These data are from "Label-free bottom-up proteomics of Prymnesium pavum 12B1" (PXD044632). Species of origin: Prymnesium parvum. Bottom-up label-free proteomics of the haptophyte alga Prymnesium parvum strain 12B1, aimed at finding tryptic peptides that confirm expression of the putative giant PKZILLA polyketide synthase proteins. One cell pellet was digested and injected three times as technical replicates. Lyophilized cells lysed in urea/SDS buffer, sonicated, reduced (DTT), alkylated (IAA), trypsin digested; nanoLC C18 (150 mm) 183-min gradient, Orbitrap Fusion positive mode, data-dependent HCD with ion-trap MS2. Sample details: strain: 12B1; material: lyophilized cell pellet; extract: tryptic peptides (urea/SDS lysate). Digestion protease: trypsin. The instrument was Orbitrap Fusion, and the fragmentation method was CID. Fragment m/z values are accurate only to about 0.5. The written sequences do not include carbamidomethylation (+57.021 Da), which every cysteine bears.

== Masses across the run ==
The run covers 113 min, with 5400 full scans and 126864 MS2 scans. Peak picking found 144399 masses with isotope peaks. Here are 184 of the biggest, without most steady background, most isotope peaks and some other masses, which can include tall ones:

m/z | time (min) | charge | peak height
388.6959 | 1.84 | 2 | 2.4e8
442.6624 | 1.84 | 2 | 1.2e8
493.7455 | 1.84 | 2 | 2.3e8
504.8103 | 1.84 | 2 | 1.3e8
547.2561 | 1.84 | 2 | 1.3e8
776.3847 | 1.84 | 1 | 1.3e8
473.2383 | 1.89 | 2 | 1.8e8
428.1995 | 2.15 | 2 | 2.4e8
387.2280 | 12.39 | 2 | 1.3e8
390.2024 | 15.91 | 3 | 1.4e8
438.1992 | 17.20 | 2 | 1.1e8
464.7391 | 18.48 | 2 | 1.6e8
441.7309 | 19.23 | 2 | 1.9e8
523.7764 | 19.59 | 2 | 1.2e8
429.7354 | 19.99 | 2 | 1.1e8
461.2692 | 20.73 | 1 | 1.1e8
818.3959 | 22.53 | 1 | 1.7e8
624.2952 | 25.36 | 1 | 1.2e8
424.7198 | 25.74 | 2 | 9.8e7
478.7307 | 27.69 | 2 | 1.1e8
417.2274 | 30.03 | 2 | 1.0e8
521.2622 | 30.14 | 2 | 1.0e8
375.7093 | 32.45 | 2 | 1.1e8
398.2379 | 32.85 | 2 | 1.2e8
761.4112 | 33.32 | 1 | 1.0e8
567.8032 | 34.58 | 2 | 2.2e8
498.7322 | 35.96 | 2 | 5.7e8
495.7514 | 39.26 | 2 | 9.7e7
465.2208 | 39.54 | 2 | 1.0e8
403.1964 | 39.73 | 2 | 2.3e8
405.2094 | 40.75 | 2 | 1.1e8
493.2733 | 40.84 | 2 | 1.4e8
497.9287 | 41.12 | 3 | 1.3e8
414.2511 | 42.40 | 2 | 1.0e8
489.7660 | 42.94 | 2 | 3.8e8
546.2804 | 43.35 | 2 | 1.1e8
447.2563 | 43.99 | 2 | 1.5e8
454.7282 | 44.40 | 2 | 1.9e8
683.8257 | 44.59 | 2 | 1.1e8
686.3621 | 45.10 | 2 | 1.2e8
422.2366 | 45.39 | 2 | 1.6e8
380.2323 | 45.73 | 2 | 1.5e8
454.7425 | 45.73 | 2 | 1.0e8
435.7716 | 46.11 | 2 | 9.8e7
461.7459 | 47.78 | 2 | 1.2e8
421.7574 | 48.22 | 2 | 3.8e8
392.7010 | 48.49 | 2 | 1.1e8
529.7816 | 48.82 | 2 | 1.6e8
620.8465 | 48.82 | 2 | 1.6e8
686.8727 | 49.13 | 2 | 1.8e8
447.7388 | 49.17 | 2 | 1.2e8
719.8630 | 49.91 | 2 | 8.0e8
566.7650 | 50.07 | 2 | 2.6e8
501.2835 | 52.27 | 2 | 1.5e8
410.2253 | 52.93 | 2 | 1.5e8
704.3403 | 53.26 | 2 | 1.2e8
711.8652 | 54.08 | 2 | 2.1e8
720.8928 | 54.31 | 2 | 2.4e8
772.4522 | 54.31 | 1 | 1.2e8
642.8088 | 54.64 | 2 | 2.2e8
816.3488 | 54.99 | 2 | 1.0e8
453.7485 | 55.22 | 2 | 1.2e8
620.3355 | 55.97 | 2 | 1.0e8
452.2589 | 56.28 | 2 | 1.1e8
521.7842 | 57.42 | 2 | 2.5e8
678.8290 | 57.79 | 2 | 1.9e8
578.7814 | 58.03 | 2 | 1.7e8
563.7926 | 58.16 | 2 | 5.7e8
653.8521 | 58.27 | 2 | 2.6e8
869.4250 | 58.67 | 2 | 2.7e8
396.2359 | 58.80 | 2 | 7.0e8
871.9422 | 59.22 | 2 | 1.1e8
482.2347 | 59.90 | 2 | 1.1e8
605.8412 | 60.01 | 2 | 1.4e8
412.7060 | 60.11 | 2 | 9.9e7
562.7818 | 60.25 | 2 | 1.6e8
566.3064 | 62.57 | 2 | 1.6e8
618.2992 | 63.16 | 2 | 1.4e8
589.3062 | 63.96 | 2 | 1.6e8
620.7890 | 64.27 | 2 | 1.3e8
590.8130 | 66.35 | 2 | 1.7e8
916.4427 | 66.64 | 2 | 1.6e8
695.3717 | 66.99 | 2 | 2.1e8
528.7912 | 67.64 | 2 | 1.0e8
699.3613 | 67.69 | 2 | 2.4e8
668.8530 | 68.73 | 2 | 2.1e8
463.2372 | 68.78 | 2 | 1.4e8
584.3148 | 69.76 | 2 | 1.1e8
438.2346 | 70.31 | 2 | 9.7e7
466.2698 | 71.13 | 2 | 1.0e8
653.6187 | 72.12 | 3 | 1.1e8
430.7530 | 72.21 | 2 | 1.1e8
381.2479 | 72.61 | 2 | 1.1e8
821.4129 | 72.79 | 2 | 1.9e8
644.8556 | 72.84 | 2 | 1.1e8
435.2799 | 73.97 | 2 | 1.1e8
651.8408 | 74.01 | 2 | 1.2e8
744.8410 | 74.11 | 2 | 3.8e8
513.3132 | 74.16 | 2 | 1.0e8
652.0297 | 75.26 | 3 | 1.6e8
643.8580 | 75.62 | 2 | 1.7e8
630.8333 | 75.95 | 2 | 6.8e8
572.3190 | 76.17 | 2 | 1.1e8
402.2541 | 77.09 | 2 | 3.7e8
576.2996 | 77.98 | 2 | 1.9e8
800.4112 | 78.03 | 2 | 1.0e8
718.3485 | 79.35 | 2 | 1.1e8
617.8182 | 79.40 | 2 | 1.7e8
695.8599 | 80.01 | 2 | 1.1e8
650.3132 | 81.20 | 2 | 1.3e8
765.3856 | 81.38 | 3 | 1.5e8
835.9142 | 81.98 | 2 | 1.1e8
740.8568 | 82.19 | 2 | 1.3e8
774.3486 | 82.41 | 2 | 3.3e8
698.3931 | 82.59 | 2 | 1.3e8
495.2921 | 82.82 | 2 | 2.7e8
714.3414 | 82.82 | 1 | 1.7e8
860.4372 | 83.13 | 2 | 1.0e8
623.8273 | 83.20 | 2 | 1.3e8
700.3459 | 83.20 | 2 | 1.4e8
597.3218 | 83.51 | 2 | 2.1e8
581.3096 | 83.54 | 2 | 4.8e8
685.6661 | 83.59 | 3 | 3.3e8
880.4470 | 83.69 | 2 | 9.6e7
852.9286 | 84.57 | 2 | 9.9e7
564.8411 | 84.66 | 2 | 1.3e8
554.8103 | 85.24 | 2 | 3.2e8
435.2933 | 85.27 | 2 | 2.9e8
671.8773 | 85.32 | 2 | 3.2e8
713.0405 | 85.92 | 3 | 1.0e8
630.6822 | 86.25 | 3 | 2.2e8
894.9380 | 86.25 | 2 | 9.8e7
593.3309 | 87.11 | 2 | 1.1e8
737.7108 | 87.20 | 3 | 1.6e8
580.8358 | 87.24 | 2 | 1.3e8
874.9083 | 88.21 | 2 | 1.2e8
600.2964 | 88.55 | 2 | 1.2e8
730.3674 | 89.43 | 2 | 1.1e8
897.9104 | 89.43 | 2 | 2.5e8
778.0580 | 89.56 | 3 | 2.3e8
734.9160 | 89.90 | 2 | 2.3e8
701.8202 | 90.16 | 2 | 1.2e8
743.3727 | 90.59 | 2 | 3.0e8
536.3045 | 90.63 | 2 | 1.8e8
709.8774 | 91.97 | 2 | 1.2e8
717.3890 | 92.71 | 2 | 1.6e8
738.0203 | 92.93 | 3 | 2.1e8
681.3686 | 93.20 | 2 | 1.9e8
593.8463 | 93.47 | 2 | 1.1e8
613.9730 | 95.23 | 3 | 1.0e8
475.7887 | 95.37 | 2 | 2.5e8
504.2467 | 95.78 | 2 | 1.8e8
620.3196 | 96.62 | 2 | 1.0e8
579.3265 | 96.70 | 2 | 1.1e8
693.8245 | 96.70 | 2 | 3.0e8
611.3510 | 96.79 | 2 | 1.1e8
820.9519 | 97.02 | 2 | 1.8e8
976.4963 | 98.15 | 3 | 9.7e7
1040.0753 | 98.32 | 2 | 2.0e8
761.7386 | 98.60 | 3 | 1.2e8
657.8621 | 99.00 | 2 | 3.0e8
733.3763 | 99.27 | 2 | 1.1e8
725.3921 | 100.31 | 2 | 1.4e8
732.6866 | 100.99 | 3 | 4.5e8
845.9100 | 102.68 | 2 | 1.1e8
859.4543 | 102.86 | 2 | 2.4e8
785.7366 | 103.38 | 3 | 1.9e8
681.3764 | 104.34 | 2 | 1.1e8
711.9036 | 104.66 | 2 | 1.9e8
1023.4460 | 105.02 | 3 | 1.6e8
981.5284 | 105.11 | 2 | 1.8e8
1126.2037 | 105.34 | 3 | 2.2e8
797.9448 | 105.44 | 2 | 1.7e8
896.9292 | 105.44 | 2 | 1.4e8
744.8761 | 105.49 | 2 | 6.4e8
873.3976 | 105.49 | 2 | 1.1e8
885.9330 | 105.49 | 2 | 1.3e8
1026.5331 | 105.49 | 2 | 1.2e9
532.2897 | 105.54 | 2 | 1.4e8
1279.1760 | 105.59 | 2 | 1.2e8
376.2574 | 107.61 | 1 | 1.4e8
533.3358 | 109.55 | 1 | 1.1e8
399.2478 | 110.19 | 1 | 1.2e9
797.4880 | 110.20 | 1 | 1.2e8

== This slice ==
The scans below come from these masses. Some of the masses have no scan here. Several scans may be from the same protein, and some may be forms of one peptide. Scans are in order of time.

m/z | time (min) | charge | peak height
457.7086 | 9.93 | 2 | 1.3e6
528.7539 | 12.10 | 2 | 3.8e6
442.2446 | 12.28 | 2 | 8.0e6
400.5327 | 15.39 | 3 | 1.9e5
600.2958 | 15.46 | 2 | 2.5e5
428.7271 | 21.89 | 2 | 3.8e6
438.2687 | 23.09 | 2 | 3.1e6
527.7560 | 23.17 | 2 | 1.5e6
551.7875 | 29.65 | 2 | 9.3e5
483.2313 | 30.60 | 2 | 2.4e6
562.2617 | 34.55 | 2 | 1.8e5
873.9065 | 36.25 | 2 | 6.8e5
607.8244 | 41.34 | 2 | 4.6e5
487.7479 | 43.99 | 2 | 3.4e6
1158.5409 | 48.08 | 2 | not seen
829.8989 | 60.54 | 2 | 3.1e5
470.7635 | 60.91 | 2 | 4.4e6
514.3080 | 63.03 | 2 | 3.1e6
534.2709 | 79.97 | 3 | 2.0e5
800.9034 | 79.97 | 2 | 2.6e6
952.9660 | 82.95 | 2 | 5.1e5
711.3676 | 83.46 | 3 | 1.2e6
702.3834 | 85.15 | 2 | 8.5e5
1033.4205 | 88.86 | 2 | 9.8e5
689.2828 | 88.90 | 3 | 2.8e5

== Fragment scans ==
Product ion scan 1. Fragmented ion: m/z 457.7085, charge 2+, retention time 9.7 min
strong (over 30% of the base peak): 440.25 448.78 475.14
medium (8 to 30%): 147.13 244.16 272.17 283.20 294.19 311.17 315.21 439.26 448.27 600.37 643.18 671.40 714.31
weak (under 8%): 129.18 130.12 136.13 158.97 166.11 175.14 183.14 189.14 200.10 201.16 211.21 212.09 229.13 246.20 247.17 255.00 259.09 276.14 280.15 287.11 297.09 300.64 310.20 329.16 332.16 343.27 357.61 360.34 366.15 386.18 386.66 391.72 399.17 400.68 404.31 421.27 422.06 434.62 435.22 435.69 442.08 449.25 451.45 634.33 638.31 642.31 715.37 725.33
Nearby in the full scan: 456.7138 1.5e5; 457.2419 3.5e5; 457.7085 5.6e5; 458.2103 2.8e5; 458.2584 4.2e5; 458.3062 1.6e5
Putative IDs:
#1 GGEACPAPR (prob. 99%)
Source protein: Attractin/MKLN-like beta-propeller domain-containing protein (AB1Y20_010419, A0AB34IQQ6)
Peak labels:
mz,ion
175.14,y1 +R
272.17,y2 +P
343.27,y3 +A
440.25,y4 +P
600.37,y5 +C
300.64,y5^2
671.40,y6 +A
400.68,y7^2 +E
244.16,b3 +GGE
315.21,b4 +A
475.14,b5 +C
643.18,b7 +PA
448.78,precursor-H2O^2

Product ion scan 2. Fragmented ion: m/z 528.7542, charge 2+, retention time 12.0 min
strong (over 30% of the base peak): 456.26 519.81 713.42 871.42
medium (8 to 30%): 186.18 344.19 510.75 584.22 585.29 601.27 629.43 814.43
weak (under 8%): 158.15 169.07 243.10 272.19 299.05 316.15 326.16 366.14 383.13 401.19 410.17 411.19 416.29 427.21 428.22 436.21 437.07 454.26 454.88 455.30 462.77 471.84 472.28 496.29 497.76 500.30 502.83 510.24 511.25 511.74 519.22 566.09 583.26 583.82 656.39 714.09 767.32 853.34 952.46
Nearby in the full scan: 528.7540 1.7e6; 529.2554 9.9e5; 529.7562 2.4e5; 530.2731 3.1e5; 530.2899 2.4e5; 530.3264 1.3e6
Putative IDs:
#1 NAGTGAEPSPR (prob. 99%)
Source protein: Attractin/MKLN-like beta-propeller domain-containing protein (AB1Y20_010419, A0AB34IQQ6)
Peak labels:
mz,ion
272.19,y2 +PR
456.26,y4 +PS
585.29,y5 +E
656.39,y6 +A
713.42,y7 +G
814.43,y8 +T
871.42,y9 +G
436.21,y9^2
471.84,y10^2 +A
186.18,b2 +NA
243.10,b3 +G
344.19,b4 +T
401.19,b5 +G
472.28,b6 +A
601.27,b7 +E
427.21,y9-H2O^2
169.07,b2-NH3
326.16,b4-H2O
454.26,b6-H2O
455.30,b6-NH3
583.26,b7-H2O
584.22,b7-NH3
767.32,b9-H2O
519.81,precursor-H2O^2

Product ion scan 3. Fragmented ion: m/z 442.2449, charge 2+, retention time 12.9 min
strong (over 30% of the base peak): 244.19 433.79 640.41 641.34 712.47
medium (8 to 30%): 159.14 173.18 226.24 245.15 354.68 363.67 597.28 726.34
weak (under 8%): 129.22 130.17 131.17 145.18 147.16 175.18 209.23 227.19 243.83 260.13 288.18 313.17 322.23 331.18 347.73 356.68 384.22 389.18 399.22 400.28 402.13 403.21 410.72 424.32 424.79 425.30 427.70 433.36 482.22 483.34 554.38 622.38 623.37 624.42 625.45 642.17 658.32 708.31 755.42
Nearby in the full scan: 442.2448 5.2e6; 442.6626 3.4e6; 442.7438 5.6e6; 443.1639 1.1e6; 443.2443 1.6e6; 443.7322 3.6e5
Putative IDs: no confident match

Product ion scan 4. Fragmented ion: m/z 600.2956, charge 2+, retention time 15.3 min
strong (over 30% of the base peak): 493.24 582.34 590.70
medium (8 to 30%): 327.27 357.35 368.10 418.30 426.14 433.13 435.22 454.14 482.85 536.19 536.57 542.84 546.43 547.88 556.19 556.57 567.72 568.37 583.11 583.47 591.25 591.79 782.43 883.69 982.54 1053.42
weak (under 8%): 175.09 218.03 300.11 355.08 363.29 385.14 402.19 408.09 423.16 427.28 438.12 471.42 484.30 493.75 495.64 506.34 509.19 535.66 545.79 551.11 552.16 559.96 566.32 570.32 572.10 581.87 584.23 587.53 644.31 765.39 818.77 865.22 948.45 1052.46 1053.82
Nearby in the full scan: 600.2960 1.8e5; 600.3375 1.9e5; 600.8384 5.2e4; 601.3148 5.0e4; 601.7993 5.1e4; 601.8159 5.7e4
Putative IDs:
#1 DVPDADGKPSAK (prob. 98%)
Source protein: Uncharacterized protein (AB1Y20_002451, A0AB34JBQ4)
Peak labels:
mz,ion
218.03,y2 +AK
402.19,y4 +PS
587.53,y6 +GK
493.24,y10^2
542.84,y11^2 +V
982.54,b10
1053.42,b11 +A
385.14,y4-NH3
570.32,y6-NH3
591.25,precursor-H2O^2

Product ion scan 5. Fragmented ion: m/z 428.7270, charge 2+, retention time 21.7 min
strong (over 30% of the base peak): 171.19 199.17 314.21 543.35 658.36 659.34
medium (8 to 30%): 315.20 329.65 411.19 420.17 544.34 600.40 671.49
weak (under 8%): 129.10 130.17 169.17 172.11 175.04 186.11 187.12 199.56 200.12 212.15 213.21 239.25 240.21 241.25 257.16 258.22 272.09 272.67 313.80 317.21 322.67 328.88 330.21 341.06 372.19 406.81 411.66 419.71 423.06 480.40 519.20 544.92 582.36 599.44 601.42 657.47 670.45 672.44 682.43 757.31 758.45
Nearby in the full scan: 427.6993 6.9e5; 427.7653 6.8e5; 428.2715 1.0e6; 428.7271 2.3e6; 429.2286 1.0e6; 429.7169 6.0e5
Putative IDs:
#1 VVDPEAAR (prob. 99%)
Source protein: Attractin/MKLN-like beta-propeller domain-containing protein (AB1Y20_010419, A0AB34IQQ6)
Peak labels:
mz,ion
175.04,y1 +R
543.35,y5
658.36,y6 +D
329.65,y6^2
199.17,b2 +VV
314.21,b3 +D
411.19,b4 +P
682.43,b7 +EAA
171.19,a2
544.34,y5 iso1
659.34,y6 iso1

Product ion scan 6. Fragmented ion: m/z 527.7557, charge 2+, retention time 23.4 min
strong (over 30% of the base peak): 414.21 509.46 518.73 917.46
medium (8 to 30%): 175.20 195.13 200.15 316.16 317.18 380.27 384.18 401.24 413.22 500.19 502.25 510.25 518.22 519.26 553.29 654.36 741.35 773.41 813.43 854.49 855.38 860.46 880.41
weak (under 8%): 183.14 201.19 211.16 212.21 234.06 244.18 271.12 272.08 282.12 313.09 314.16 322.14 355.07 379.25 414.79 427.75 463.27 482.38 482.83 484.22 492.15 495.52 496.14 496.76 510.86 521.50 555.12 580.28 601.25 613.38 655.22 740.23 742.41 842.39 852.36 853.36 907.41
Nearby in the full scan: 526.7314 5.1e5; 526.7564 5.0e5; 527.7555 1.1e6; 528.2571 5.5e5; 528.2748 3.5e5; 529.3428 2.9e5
Putative IDs:
#1 HGSCLVPER (prob. 99%)
Source protein: Attractin/MKLN-like beta-propeller domain-containing protein (AB1Y20_010419, A0AB34IQQ6)
Peak labels:
mz,ion
175.20,y1 +R
401.24,y3 +PE
500.19,y4 +V
613.38,y5 +L
773.41,y6 +C
860.46,y7 +S
917.46,y8 +G
195.13,b2 +HG
282.12,b3 +S
654.36,b6 +CLV
880.41,b8 +PE
384.18,y3-NH3
482.38,y4-H2O
842.39,y7-H2O
414.21,a4
518.73,precursor-H2O^2
655.22,b6 iso1

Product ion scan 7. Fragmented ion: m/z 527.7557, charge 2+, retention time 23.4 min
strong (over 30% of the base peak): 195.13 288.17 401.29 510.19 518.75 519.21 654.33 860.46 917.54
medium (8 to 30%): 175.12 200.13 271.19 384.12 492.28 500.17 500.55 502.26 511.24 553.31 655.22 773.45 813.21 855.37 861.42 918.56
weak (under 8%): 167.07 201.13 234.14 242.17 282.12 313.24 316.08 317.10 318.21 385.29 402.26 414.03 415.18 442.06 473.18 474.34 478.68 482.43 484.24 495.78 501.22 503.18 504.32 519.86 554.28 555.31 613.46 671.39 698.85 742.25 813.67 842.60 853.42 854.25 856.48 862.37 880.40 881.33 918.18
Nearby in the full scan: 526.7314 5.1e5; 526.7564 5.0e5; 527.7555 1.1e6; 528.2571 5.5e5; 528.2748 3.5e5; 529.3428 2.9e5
Same precursor as scan 6 and at about the same time. Shared peaks include that scan's b8, y1, y3, y4, y5, y6, y7 and y8.
Putative IDs:
#1 HGSCLVPER (prob. 99%)
Source protein: Attractin/MKLN-like beta-propeller domain-containing protein (AB1Y20_010419, A0AB34IQQ6)
Peak labels:
mz,ion
175.12,y1 +R
401.29,y3 +PE
500.17,y4 +V
613.46,y5 +L
773.45,y6 +C
860.46,y7 +S
917.54,y8 +G
195.13,b2 +HG
282.12,b3 +S
555.31,b5 +CL
654.33,b6 +V
880.40,b8 +PE
167.07,a2
518.75,precursor-H2O^2
402.26,y3 iso1
655.22,b6 iso1
861.42,y7 iso1

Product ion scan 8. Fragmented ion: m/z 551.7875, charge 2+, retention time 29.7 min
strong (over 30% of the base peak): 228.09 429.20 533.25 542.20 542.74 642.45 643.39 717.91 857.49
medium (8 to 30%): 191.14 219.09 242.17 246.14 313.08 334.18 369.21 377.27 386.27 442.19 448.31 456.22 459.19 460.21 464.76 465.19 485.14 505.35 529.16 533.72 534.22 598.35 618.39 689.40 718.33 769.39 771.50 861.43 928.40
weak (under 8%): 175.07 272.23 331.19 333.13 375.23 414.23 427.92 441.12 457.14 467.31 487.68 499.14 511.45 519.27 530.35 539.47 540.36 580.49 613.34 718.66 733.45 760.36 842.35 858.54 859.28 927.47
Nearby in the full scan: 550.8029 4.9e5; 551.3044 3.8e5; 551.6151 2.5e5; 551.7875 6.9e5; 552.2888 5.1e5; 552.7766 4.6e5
Putative IDs:
#1 SSAPAALGATEK (prob. 99%)
Source protein: WW domain-containing protein (AB1Y20_016021, A0AB34K2Q3)
Peak labels:
mz,ion
377.27,y3 +TEK
448.31,y4 +A
505.35,y5 +G
618.39,y6 +L
689.40,y7 +A
760.36,y8 +A
857.49,y9 +P
429.20,y9^2
464.76,y10^2 +A
175.07,b2 +SS
246.14,b3 +A
414.23,b5 +PA
485.14,b6 +A
598.35,b7 +L
228.09,b3-H2O
467.31,b6-H2O
386.27,a5
928.40,y10 or a11
542.74,precursor-H2O^2
858.54,y9 iso1

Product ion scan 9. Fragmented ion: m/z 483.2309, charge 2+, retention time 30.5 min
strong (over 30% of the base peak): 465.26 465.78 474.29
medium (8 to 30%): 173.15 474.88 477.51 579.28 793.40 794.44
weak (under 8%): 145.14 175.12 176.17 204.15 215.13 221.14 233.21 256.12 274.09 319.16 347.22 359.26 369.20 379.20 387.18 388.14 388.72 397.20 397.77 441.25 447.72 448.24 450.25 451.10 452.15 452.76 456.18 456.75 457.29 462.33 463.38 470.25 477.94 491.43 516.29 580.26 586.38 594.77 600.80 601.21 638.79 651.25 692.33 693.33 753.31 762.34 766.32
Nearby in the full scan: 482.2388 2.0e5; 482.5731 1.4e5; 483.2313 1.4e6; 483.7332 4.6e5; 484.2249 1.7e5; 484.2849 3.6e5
Putative IDs:
#1 ATTIEMDGK (prob. 99%)
Source protein: Attractin/MKLN-like beta-propeller domain-containing protein (AB1Y20_010419, A0AB34IQQ6)
Peak labels:
mz,ion
204.15,y2 +GK
450.25,y4 +MD
579.28,y5 +E
692.33,y6 +I
793.40,y7 +T
397.20,y7^2
173.15,b2 +AT
387.18,b4 +TI
516.29,b5 +E
762.34,b7 +MD
256.12,b3-H2O
369.20,b4-H2O
145.14,a2
474.29,precursor-H2O^2
451.10,y4 iso1
580.26,y5 iso1
693.33,y6 iso1
794.44,y7 iso1

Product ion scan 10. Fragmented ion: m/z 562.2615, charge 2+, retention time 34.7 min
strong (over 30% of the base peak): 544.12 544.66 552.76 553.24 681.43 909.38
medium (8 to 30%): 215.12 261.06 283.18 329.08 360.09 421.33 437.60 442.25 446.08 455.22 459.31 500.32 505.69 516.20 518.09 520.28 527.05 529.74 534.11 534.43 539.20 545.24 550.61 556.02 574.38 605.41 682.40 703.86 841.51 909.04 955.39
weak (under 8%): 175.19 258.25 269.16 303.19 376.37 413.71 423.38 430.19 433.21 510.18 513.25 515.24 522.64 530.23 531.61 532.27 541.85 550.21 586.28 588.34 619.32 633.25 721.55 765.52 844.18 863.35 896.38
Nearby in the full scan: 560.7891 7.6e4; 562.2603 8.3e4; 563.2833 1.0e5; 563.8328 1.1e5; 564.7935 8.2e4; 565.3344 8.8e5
Putative IDs:
#1 LTGSCASWNK (prob. 98%)
Source protein: CSD domain-containing protein (AB1Y20_005098, A0AB34J390)
Peak labels:
mz,ion
261.06,y2 +NK
534.11,y4 +SW
605.41,y5 +A
303.19,y5^2
909.38,y8 +GSC
455.22,y8^2
505.69,y9^2 +T
215.12,b2 +LT
863.35,b8
430.19,y3-NH3
516.20,y4-H2O
588.34,y5-NH3
553.24,precursor-H2O^2

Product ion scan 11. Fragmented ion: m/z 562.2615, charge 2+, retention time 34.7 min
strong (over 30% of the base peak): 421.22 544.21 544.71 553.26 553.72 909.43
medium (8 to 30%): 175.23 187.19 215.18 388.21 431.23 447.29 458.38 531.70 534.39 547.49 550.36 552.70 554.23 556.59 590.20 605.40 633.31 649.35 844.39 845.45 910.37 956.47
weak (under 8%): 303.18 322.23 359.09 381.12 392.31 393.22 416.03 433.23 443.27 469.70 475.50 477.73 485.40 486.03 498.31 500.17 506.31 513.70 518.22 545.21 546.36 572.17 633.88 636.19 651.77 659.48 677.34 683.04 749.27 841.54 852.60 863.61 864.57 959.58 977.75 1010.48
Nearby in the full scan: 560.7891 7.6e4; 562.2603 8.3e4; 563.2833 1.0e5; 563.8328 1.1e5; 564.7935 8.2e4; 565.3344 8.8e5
The same precursor as scan 10 and at about the same time. Shared peaks include that scan's b2, y4, y5, y5^2 and y8.
Putative IDs:
#1 LTGSCASWNK (prob. 99%)
Source protein: CSD domain-containing protein (AB1Y20_005098, A0AB34J390)
Peak labels:
mz,ion
447.29,y3 +WNK
534.39,y4 +S
605.40,y5 +A
303.18,y5^2
909.43,y8 +GSC
1010.48,y9 +T
215.18,b2 +LT
359.09,b4 +GS
590.20,b6 +CA
677.34,b7 +S
959.58,b9-H2O
187.19,a2
649.35,a7
553.26,precursor-H2O^2
910.37,y8 iso1

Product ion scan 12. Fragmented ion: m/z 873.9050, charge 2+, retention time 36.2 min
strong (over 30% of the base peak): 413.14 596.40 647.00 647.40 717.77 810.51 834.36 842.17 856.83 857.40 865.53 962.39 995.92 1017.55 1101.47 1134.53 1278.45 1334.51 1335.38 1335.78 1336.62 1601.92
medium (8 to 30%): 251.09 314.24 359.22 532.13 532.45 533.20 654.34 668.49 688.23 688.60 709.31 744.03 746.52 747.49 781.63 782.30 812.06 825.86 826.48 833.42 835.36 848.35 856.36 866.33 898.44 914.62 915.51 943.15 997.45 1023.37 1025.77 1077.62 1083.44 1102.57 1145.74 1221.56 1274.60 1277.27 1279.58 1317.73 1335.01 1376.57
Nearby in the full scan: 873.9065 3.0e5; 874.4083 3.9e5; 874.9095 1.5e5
Putative IDs:
#1 IAEVGGSGNESVDEQQK (prob. 99%)
Source protein: RRM domain-containing protein (AB1Y20_003733, A0AB34J7E3)
Peak labels:
mz,ion
532.13,y4
647.40,y5 +D
746.52,y6 +V
833.42,y7 +S
962.39,y8 +E
1277.27,y12
1334.51,y13 +G
717.77,y14^2 +V
314.24,b3 +IAE
413.14,b4 +V
1083.44,b12-NH3

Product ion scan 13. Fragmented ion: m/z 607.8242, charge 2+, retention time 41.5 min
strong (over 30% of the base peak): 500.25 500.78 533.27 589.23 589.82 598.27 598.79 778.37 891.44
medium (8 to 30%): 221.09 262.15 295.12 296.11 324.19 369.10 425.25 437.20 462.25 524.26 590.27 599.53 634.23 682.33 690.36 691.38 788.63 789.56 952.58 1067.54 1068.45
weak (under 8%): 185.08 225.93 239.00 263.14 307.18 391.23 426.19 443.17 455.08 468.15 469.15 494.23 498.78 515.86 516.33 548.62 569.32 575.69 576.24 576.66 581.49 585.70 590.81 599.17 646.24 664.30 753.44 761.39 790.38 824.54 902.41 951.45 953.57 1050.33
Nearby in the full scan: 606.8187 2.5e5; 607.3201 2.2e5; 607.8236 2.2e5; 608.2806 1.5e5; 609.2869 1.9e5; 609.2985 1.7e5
Putative IDs:
#1 ALQQQLAASER (prob. 99%)
Source protein: Centrosomal protein of 162 kDa (AB1Y20_003629, A0AB34J870)
Peak labels:
mz,ion
391.23,y3 +SER
462.25,y4 +A
533.27,y5 +A
646.24,y6 +L
902.41,y8 +QQ
515.86,y9^2 +Q
185.08,b2 +AL
569.32,b5 +QQQ
682.33,b6 +L
753.44,b7 +A
824.54,b8 +A
295.12,b3-H2O
296.11,b3-NH3
664.30,b6-H2O
598.79,precursor-H2O^2

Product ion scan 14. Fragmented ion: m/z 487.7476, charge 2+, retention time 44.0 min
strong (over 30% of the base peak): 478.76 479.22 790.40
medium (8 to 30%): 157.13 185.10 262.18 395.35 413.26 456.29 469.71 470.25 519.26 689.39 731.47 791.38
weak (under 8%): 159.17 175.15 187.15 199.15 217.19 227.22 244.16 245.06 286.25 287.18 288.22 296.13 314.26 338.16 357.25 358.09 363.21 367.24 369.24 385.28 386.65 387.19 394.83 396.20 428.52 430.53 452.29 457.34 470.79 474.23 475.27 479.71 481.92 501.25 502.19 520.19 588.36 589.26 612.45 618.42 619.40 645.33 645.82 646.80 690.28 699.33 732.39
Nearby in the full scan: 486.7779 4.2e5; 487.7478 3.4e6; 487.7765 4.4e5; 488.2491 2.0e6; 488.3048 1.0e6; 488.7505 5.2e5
Putative IDs:
#1 ALTTSYYR (prob. 99%)
Source protein: Attractin/MKLN-like beta-propeller domain-containing protein (AB1Y20_010419, A0AB34IQQ6)
Peak labels:
mz,ion
338.16,y2 +YR
501.25,y3 +Y
588.36,y4 +S
689.39,y5 +T
790.40,y6 +T
185.10,b2 +AL
286.25,b3 +T
387.19,b4 +T
474.23,b5 +S
369.24,b4-H2O
456.29,b5-H2O
157.13,a2 or y1-H2O
478.76,precursor-H2O^2
457.34,b5-H2O iso1
475.27,b5 iso1
502.19,y3 iso1
589.26,y4 iso1
690.28,y5 iso1
791.38,y6 iso1

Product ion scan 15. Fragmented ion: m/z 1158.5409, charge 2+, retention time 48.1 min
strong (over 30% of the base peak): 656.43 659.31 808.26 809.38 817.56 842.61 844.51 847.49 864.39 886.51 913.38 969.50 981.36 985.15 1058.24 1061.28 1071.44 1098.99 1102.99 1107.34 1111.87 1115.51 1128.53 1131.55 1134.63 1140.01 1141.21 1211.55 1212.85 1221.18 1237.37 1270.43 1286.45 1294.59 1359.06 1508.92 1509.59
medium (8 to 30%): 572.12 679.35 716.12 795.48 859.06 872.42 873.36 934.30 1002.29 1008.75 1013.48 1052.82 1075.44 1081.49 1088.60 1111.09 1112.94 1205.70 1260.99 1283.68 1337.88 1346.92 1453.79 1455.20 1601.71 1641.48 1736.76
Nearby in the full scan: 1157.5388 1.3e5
Putative IDs: unidentified

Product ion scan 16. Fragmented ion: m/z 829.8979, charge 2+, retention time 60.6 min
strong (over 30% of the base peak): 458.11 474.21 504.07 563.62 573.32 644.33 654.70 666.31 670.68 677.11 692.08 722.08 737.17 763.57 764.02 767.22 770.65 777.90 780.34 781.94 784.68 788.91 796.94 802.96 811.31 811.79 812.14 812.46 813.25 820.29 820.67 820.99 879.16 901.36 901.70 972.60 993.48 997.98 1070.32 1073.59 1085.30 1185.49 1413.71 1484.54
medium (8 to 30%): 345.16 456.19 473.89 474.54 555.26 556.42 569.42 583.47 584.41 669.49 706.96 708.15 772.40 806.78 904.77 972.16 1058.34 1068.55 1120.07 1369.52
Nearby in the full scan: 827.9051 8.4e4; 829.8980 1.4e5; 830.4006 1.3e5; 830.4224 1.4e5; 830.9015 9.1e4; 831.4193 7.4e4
Putative IDs:
#1 EEAQQTAEQAVEVAR (prob. 99%)
Source protein: Centrosomal protein of 162 kDa (AB1Y20_003629, A0AB34J870)
Peak labels:
mz,ion
345.16,y3 +VAR
474.21,y4 +E
573.32,y5 +V
644.33,y6 +A
772.40,y7 +Q
901.36,y8 +E
972.60,y9 +A
1073.59,y10 +T
458.11,b4
1185.49,b11
1413.71,b13 +EV
1484.54,b14 +A
456.19,y4-H2O
555.26,y5-H2O
569.42,b5-NH3
669.49,b6-H2O
1068.55,b10-H2O
1058.34,a10
820.99,precursor-H2O^2

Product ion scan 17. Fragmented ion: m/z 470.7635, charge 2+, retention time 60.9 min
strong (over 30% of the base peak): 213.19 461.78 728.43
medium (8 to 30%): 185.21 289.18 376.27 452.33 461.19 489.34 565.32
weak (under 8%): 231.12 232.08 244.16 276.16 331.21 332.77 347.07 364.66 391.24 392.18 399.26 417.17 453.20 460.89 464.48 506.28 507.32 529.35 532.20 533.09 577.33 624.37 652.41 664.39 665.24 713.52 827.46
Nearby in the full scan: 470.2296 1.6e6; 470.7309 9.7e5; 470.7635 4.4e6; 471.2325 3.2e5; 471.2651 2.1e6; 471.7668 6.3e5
Putative IDs:
#1 IVYLYGGR (prob. 99%)
Source protein: Attractin/MKLN-like beta-propeller domain-containing protein (AB1Y20_010419, A0AB34IQQ6)
Peak labels:
mz,ion
289.18,y3 +GGR
452.33,y4 +Y
565.32,y5 +L
728.43,y6 +Y
364.66,y6^2
827.46,y7 +V
213.19,b2 +IV
376.27,b3 +Y
489.34,b4 +L
652.41,b5 +Y
185.21,a2
461.78,precursor-H2O^2
453.20,y4 iso1

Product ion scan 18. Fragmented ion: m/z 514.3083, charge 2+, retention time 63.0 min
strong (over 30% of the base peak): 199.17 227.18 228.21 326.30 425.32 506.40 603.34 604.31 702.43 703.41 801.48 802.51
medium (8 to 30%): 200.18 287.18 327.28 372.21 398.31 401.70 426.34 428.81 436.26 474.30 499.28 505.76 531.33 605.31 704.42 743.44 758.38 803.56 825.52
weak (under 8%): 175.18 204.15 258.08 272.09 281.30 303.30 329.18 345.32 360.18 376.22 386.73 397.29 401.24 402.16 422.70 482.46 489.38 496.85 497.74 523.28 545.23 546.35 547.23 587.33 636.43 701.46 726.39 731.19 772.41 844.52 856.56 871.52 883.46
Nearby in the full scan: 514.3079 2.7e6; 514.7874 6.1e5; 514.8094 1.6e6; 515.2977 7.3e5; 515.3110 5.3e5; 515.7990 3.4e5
Putative IDs:
#1 LLVVGDAGVGK (prob. 99%)
Source protein: Attractin/MKLN-like beta-propeller domain-containing protein (AB1Y20_010419, A0AB34IQQ6)
Peak labels:
mz,ion
204.15,y2 +GK
303.30,y3 +V
360.18,y4 +G
546.35,y6 +DA
603.34,y7 +G
702.43,y8 +V
801.48,y9 +V
401.24,y9^2
227.18,b2 +LL
326.30,b3 +V
425.32,b4 +V
482.46,b5 +G
199.17,a2
397.29,a4

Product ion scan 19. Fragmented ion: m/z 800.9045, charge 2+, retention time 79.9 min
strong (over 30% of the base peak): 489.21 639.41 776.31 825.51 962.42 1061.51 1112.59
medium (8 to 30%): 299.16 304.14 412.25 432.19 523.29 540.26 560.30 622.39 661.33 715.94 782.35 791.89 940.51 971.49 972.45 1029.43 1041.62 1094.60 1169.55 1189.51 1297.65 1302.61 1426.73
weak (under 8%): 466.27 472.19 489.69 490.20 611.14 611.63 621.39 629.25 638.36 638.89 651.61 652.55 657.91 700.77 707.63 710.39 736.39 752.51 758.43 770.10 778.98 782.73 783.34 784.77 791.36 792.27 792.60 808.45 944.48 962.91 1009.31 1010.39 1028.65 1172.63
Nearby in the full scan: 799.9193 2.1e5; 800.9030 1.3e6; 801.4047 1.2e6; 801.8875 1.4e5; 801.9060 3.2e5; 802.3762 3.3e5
Putative IDs:
#1 AVQLQVWDTAGQER (prob. 99%)
Source protein: Attractin/MKLN-like beta-propeller domain-containing protein (AB1Y20_010419, A0AB34IQQ6)
Peak labels:
mz,ion
304.14,y2 +ER
432.19,y3 +Q
489.21,y4 +G
560.30,y5 +A
661.33,y6 +T
776.31,y7 +D
962.42,y8 +W
1061.51,y9 +V
1189.51,y10 +Q
1302.61,y11 +L
715.94,y12^2 +Q
299.16,b3 +AVQ
412.25,b4 +L
540.26,b5 +Q
639.41,b6 +V
825.51,b7 +W
940.51,b8 +D
1041.62,b9 +T
1112.59,b10 +A
1169.55,b11 +G
1297.65,b12 +Q
1426.73,b13 +E
472.19,y4-NH3
758.43,y7-H2O
944.48,y8-H2O
1172.63,y10-NH3
523.29,b5-NH3
621.39,b6-H2O
622.39,b6-NH3
808.45,b7-NH3
1094.60,b10-H2O
791.89,precursor-H2O^2

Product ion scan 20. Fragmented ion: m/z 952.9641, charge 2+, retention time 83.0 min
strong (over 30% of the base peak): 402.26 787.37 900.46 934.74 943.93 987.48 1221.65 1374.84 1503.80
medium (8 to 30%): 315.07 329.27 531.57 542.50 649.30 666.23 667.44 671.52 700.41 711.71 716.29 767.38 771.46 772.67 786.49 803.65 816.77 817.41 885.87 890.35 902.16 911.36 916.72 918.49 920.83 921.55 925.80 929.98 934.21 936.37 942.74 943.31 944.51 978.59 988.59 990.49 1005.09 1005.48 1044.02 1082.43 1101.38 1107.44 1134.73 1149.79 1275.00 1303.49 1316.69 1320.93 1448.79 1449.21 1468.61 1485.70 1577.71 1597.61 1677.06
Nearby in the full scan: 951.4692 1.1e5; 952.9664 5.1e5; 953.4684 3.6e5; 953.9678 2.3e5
Putative IDs:
#1 NNVEQVSFSLANAEPSAK (prob. 99%)
Source protein: WW domain-containing protein (AB1Y20_016021, A0AB34K2Q3)
Peak labels:
mz,ion
402.26,y4
531.57,y5 +E
716.29,y7 +NA
787.37,y8 +A
900.46,y9 +L
987.48,y10 +S
1134.73,y11 +F
1221.65,y12 +S
1320.93,y13 +V
1448.79,y14 +Q
1577.71,y15 +E
1677.06,y16 +V
771.46,b7
918.49,b8 +F
1005.48,b9 +S
1303.49,b12 +LAN
1374.84,b13 +A
1503.80,b14 +E
666.23,b6-H2O
667.44,b6-NH3
1485.70,b14-H2O
890.35,a8
943.93,precursor-H2O^2
988.59,y10 iso1

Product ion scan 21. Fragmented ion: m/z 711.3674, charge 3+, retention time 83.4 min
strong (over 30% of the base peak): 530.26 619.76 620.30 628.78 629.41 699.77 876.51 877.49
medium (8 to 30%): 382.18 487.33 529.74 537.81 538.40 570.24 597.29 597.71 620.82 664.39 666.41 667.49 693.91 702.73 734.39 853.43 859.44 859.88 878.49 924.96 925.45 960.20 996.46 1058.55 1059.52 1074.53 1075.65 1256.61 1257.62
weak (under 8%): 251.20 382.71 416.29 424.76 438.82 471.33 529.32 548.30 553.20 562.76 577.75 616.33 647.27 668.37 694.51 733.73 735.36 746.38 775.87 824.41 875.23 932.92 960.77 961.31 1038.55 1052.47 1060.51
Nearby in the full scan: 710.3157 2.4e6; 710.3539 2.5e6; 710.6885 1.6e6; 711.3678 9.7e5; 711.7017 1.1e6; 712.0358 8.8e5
Putative IDs:
#1 LHSSQLPLPTPSGAYSTTFK (prob. 99%)
Source protein: Attractin/MKLN-like beta-propeller domain-containing protein (AB1Y20_010419, A0AB34IQQ6)
Peak labels:
mz,ion
1058.55,y10
530.26,y10^2
1256.61,y12 +PT
628.78,y12^2
251.20,b2 +LH
553.20,b5 +SSQ
666.41,b6 +L
382.18,b7^2 +P
876.51,b8 +L
438.82,b8^2
487.33,b9^2 +P
1074.53,b10 +T
537.81,b10^2
693.91,b14^2
859.44,b8-NH3
667.49,b6 iso1
1257.62,y12 iso1

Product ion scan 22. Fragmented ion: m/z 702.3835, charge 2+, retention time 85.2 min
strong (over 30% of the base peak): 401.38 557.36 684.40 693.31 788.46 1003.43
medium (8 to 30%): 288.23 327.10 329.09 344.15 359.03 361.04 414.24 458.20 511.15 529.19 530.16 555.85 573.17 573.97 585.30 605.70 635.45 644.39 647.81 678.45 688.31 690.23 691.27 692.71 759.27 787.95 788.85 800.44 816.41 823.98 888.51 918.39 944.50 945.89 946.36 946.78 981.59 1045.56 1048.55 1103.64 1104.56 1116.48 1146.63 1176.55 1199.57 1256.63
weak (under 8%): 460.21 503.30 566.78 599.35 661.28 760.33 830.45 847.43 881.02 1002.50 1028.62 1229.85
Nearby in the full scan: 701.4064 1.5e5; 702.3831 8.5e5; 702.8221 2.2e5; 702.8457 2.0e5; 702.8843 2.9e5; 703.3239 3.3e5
Putative IDs:
#1 SGLTTQQMGVLLR (prob. 99%)
Source protein: RRM domain-containing protein (AB1Y20_003733, A0AB34J7E3)
Peak labels:
mz,ion
288.23,y2 +LR
401.38,y3 +L
557.36,y5 +GV
688.31,y6 +M
816.41,y7 +Q
944.50,y8 +Q
1045.56,y9 +T
1146.63,y10 +T
359.03,b4
460.21,b5 +T
847.43,b8 +QQM
1003.43,b10 +GV
1116.48,b11 +L
1028.62,y9-NH3
830.45,b8-NH3
693.31,precursor-H2O^2

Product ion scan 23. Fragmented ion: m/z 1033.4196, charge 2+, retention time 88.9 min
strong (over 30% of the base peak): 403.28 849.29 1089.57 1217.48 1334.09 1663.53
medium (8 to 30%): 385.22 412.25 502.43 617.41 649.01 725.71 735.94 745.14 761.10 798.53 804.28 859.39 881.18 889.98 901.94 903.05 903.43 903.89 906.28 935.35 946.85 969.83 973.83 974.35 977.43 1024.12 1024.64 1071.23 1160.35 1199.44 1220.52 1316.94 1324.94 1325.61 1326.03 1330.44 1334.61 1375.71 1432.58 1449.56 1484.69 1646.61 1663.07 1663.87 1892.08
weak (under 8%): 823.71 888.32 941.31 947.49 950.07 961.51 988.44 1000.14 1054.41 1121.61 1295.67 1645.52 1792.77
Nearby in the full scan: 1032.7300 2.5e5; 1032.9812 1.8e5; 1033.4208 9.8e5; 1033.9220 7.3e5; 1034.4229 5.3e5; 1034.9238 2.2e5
Putative IDs:
#1 [+42.0106]-MMDSDNLGADDNQDVEVR (prob. 99%)
Source protein: Attractin/MKLN-like beta-propeller domain-containing protein (AB1Y20_010419, A0AB34IQQ6)
Peak labels:
mz,ion
403.28,y3 +EVR
502.43,y4 +V
617.41,y5 +D
745.14,y6 +Q
859.39,y7 +N
974.35,y8 +D
1089.57,y9 +D
1160.35,y10 +A
1217.48,y11 +G
1330.44,y12 +L
823.71,y15^2 +SDN
946.85,y17^2 +MD
849.29,b7
906.28,b8 +G
977.43,b9 +A
1449.56,b13
1663.53,b15 +DV
1792.77,b16 +E
385.22,y3-H2O
1199.44,y11-H2O
888.32,b8-H2O
1432.58,b13-NH3
1645.52,b15-H2O
1024.64,precursor-H2O^2

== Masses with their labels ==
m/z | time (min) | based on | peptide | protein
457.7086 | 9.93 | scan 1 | GGEACPAPR | Attractin/MKLN-like beta-propeller domain-containing protein (A0AB34IQQ6)
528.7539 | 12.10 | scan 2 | NAGTGAEPSPR | Attractin/MKLN-like beta-propeller domain-containing protein (A0AB34IQQ6)
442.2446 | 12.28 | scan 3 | unknown | -
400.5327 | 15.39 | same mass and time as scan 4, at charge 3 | DVPDADGKPSAK | Uncharacterized protein (A0AB34JBQ4)
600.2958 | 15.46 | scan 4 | DVPDADGKPSAK | Uncharacterized protein (A0AB34JBQ4)
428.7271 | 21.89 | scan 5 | VVDPEAAR | Attractin/MKLN-like beta-propeller domain-containing protein (A0AB34IQQ6)
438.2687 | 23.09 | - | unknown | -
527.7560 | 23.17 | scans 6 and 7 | HGSCLVPER | Attractin/MKLN-like beta-propeller domain-containing protein (A0AB34IQQ6)
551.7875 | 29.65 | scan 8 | SSAPAALGATEK | WW domain-containing protein (A0AB34K2Q3)
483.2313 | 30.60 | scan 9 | ATTIEMDGK | Attractin/MKLN-like beta-propeller domain-containing protein (A0AB34IQQ6)
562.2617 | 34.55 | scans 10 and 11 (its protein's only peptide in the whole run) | LTGSCASWNK | CSD domain-containing protein (A0AB34J390) (rests on one peptide)
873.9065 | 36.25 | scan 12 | IAEVGGSGNESVDEQQK | RRM domain-containing protein (A0AB34J7E3)
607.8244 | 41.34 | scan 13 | ALQQQLAASER | Centrosomal protein of 162 kDa (A0AB34J870)
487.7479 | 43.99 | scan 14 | ALTTSYYR | Attractin/MKLN-like beta-propeller domain-containing protein (A0AB34IQQ6)
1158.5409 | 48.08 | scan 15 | unknown | -
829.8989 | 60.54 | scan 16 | EEAQQTAEQAVEVAR | Centrosomal protein of 162 kDa (A0AB34J870)
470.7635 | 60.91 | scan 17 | IVYLYGGR | Attractin/MKLN-like beta-propeller domain-containing protein (A0AB34IQQ6)
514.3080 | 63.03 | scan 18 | LLVVGDAGVGK | Attractin/MKLN-like beta-propeller domain-containing protein (A0AB34IQQ6)
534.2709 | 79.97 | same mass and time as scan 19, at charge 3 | AVQLQVWDTAGQER | Attractin/MKLN-like beta-propeller domain-containing protein (A0AB34IQQ6)
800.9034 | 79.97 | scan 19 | AVQLQVWDTAGQER | Attractin/MKLN-like beta-propeller domain-containing protein (A0AB34IQQ6)
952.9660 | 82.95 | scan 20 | NNVEQVSFSLANAEPSAK | WW domain-containing protein (A0AB34K2Q3)
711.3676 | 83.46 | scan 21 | LHSSQLPLPTPSGAYSTTFK | Attractin/MKLN-like beta-propeller domain-containing protein (A0AB34IQQ6)
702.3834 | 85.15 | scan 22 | SGLTTQQMGVLLR | RRM domain-containing protein (A0AB34J7E3)
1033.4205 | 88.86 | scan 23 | [+42.0106]-MMDSDNLGADDNQDVEVR | Attractin/MKLN-like beta-propeller domain-containing protein (A0AB34IQQ6)
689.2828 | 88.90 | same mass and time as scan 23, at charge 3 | [+42.0106]-MMDSDNLGADDNQDVEVR | Attractin/MKLN-like beta-propeller domain-containing protein (A0AB34IQQ6)

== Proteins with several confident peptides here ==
- Scans 1, 2, 5, 6, 7, 9, 14, 17, 18, 19, 21 and 23: 11 peptides of Attractin/MKLN-like beta-propeller domain-containing protein (AB1Y20_010419, A0AB34IQQ6). These scans cover residues 1-18, 47-54, 158-166, 169-177, 288-298, 402-432, 458-480, 483-490 and 541-548 of its 616 residues.
- Scans 8 and 20: 2 peptides of WW domain-containing protein (AB1Y20_016021, A0AB34K2Q3). These scans cover residues 344-355 and 696-713 of its 893 residues.
- Scans 12 and 22: 2 peptides of RRM domain-containing protein (AB1Y20_003733, A0AB34J7E3). These scans cover residues 96-108 and 444-460 of its 485 residues.
- Scans 13 and 16: 2 peptides of Centrosomal protein of 162 kDa (AB1Y20_003629, A0AB34J870). These scans cover residues 367-377 and 463-477 of its 1069 residues.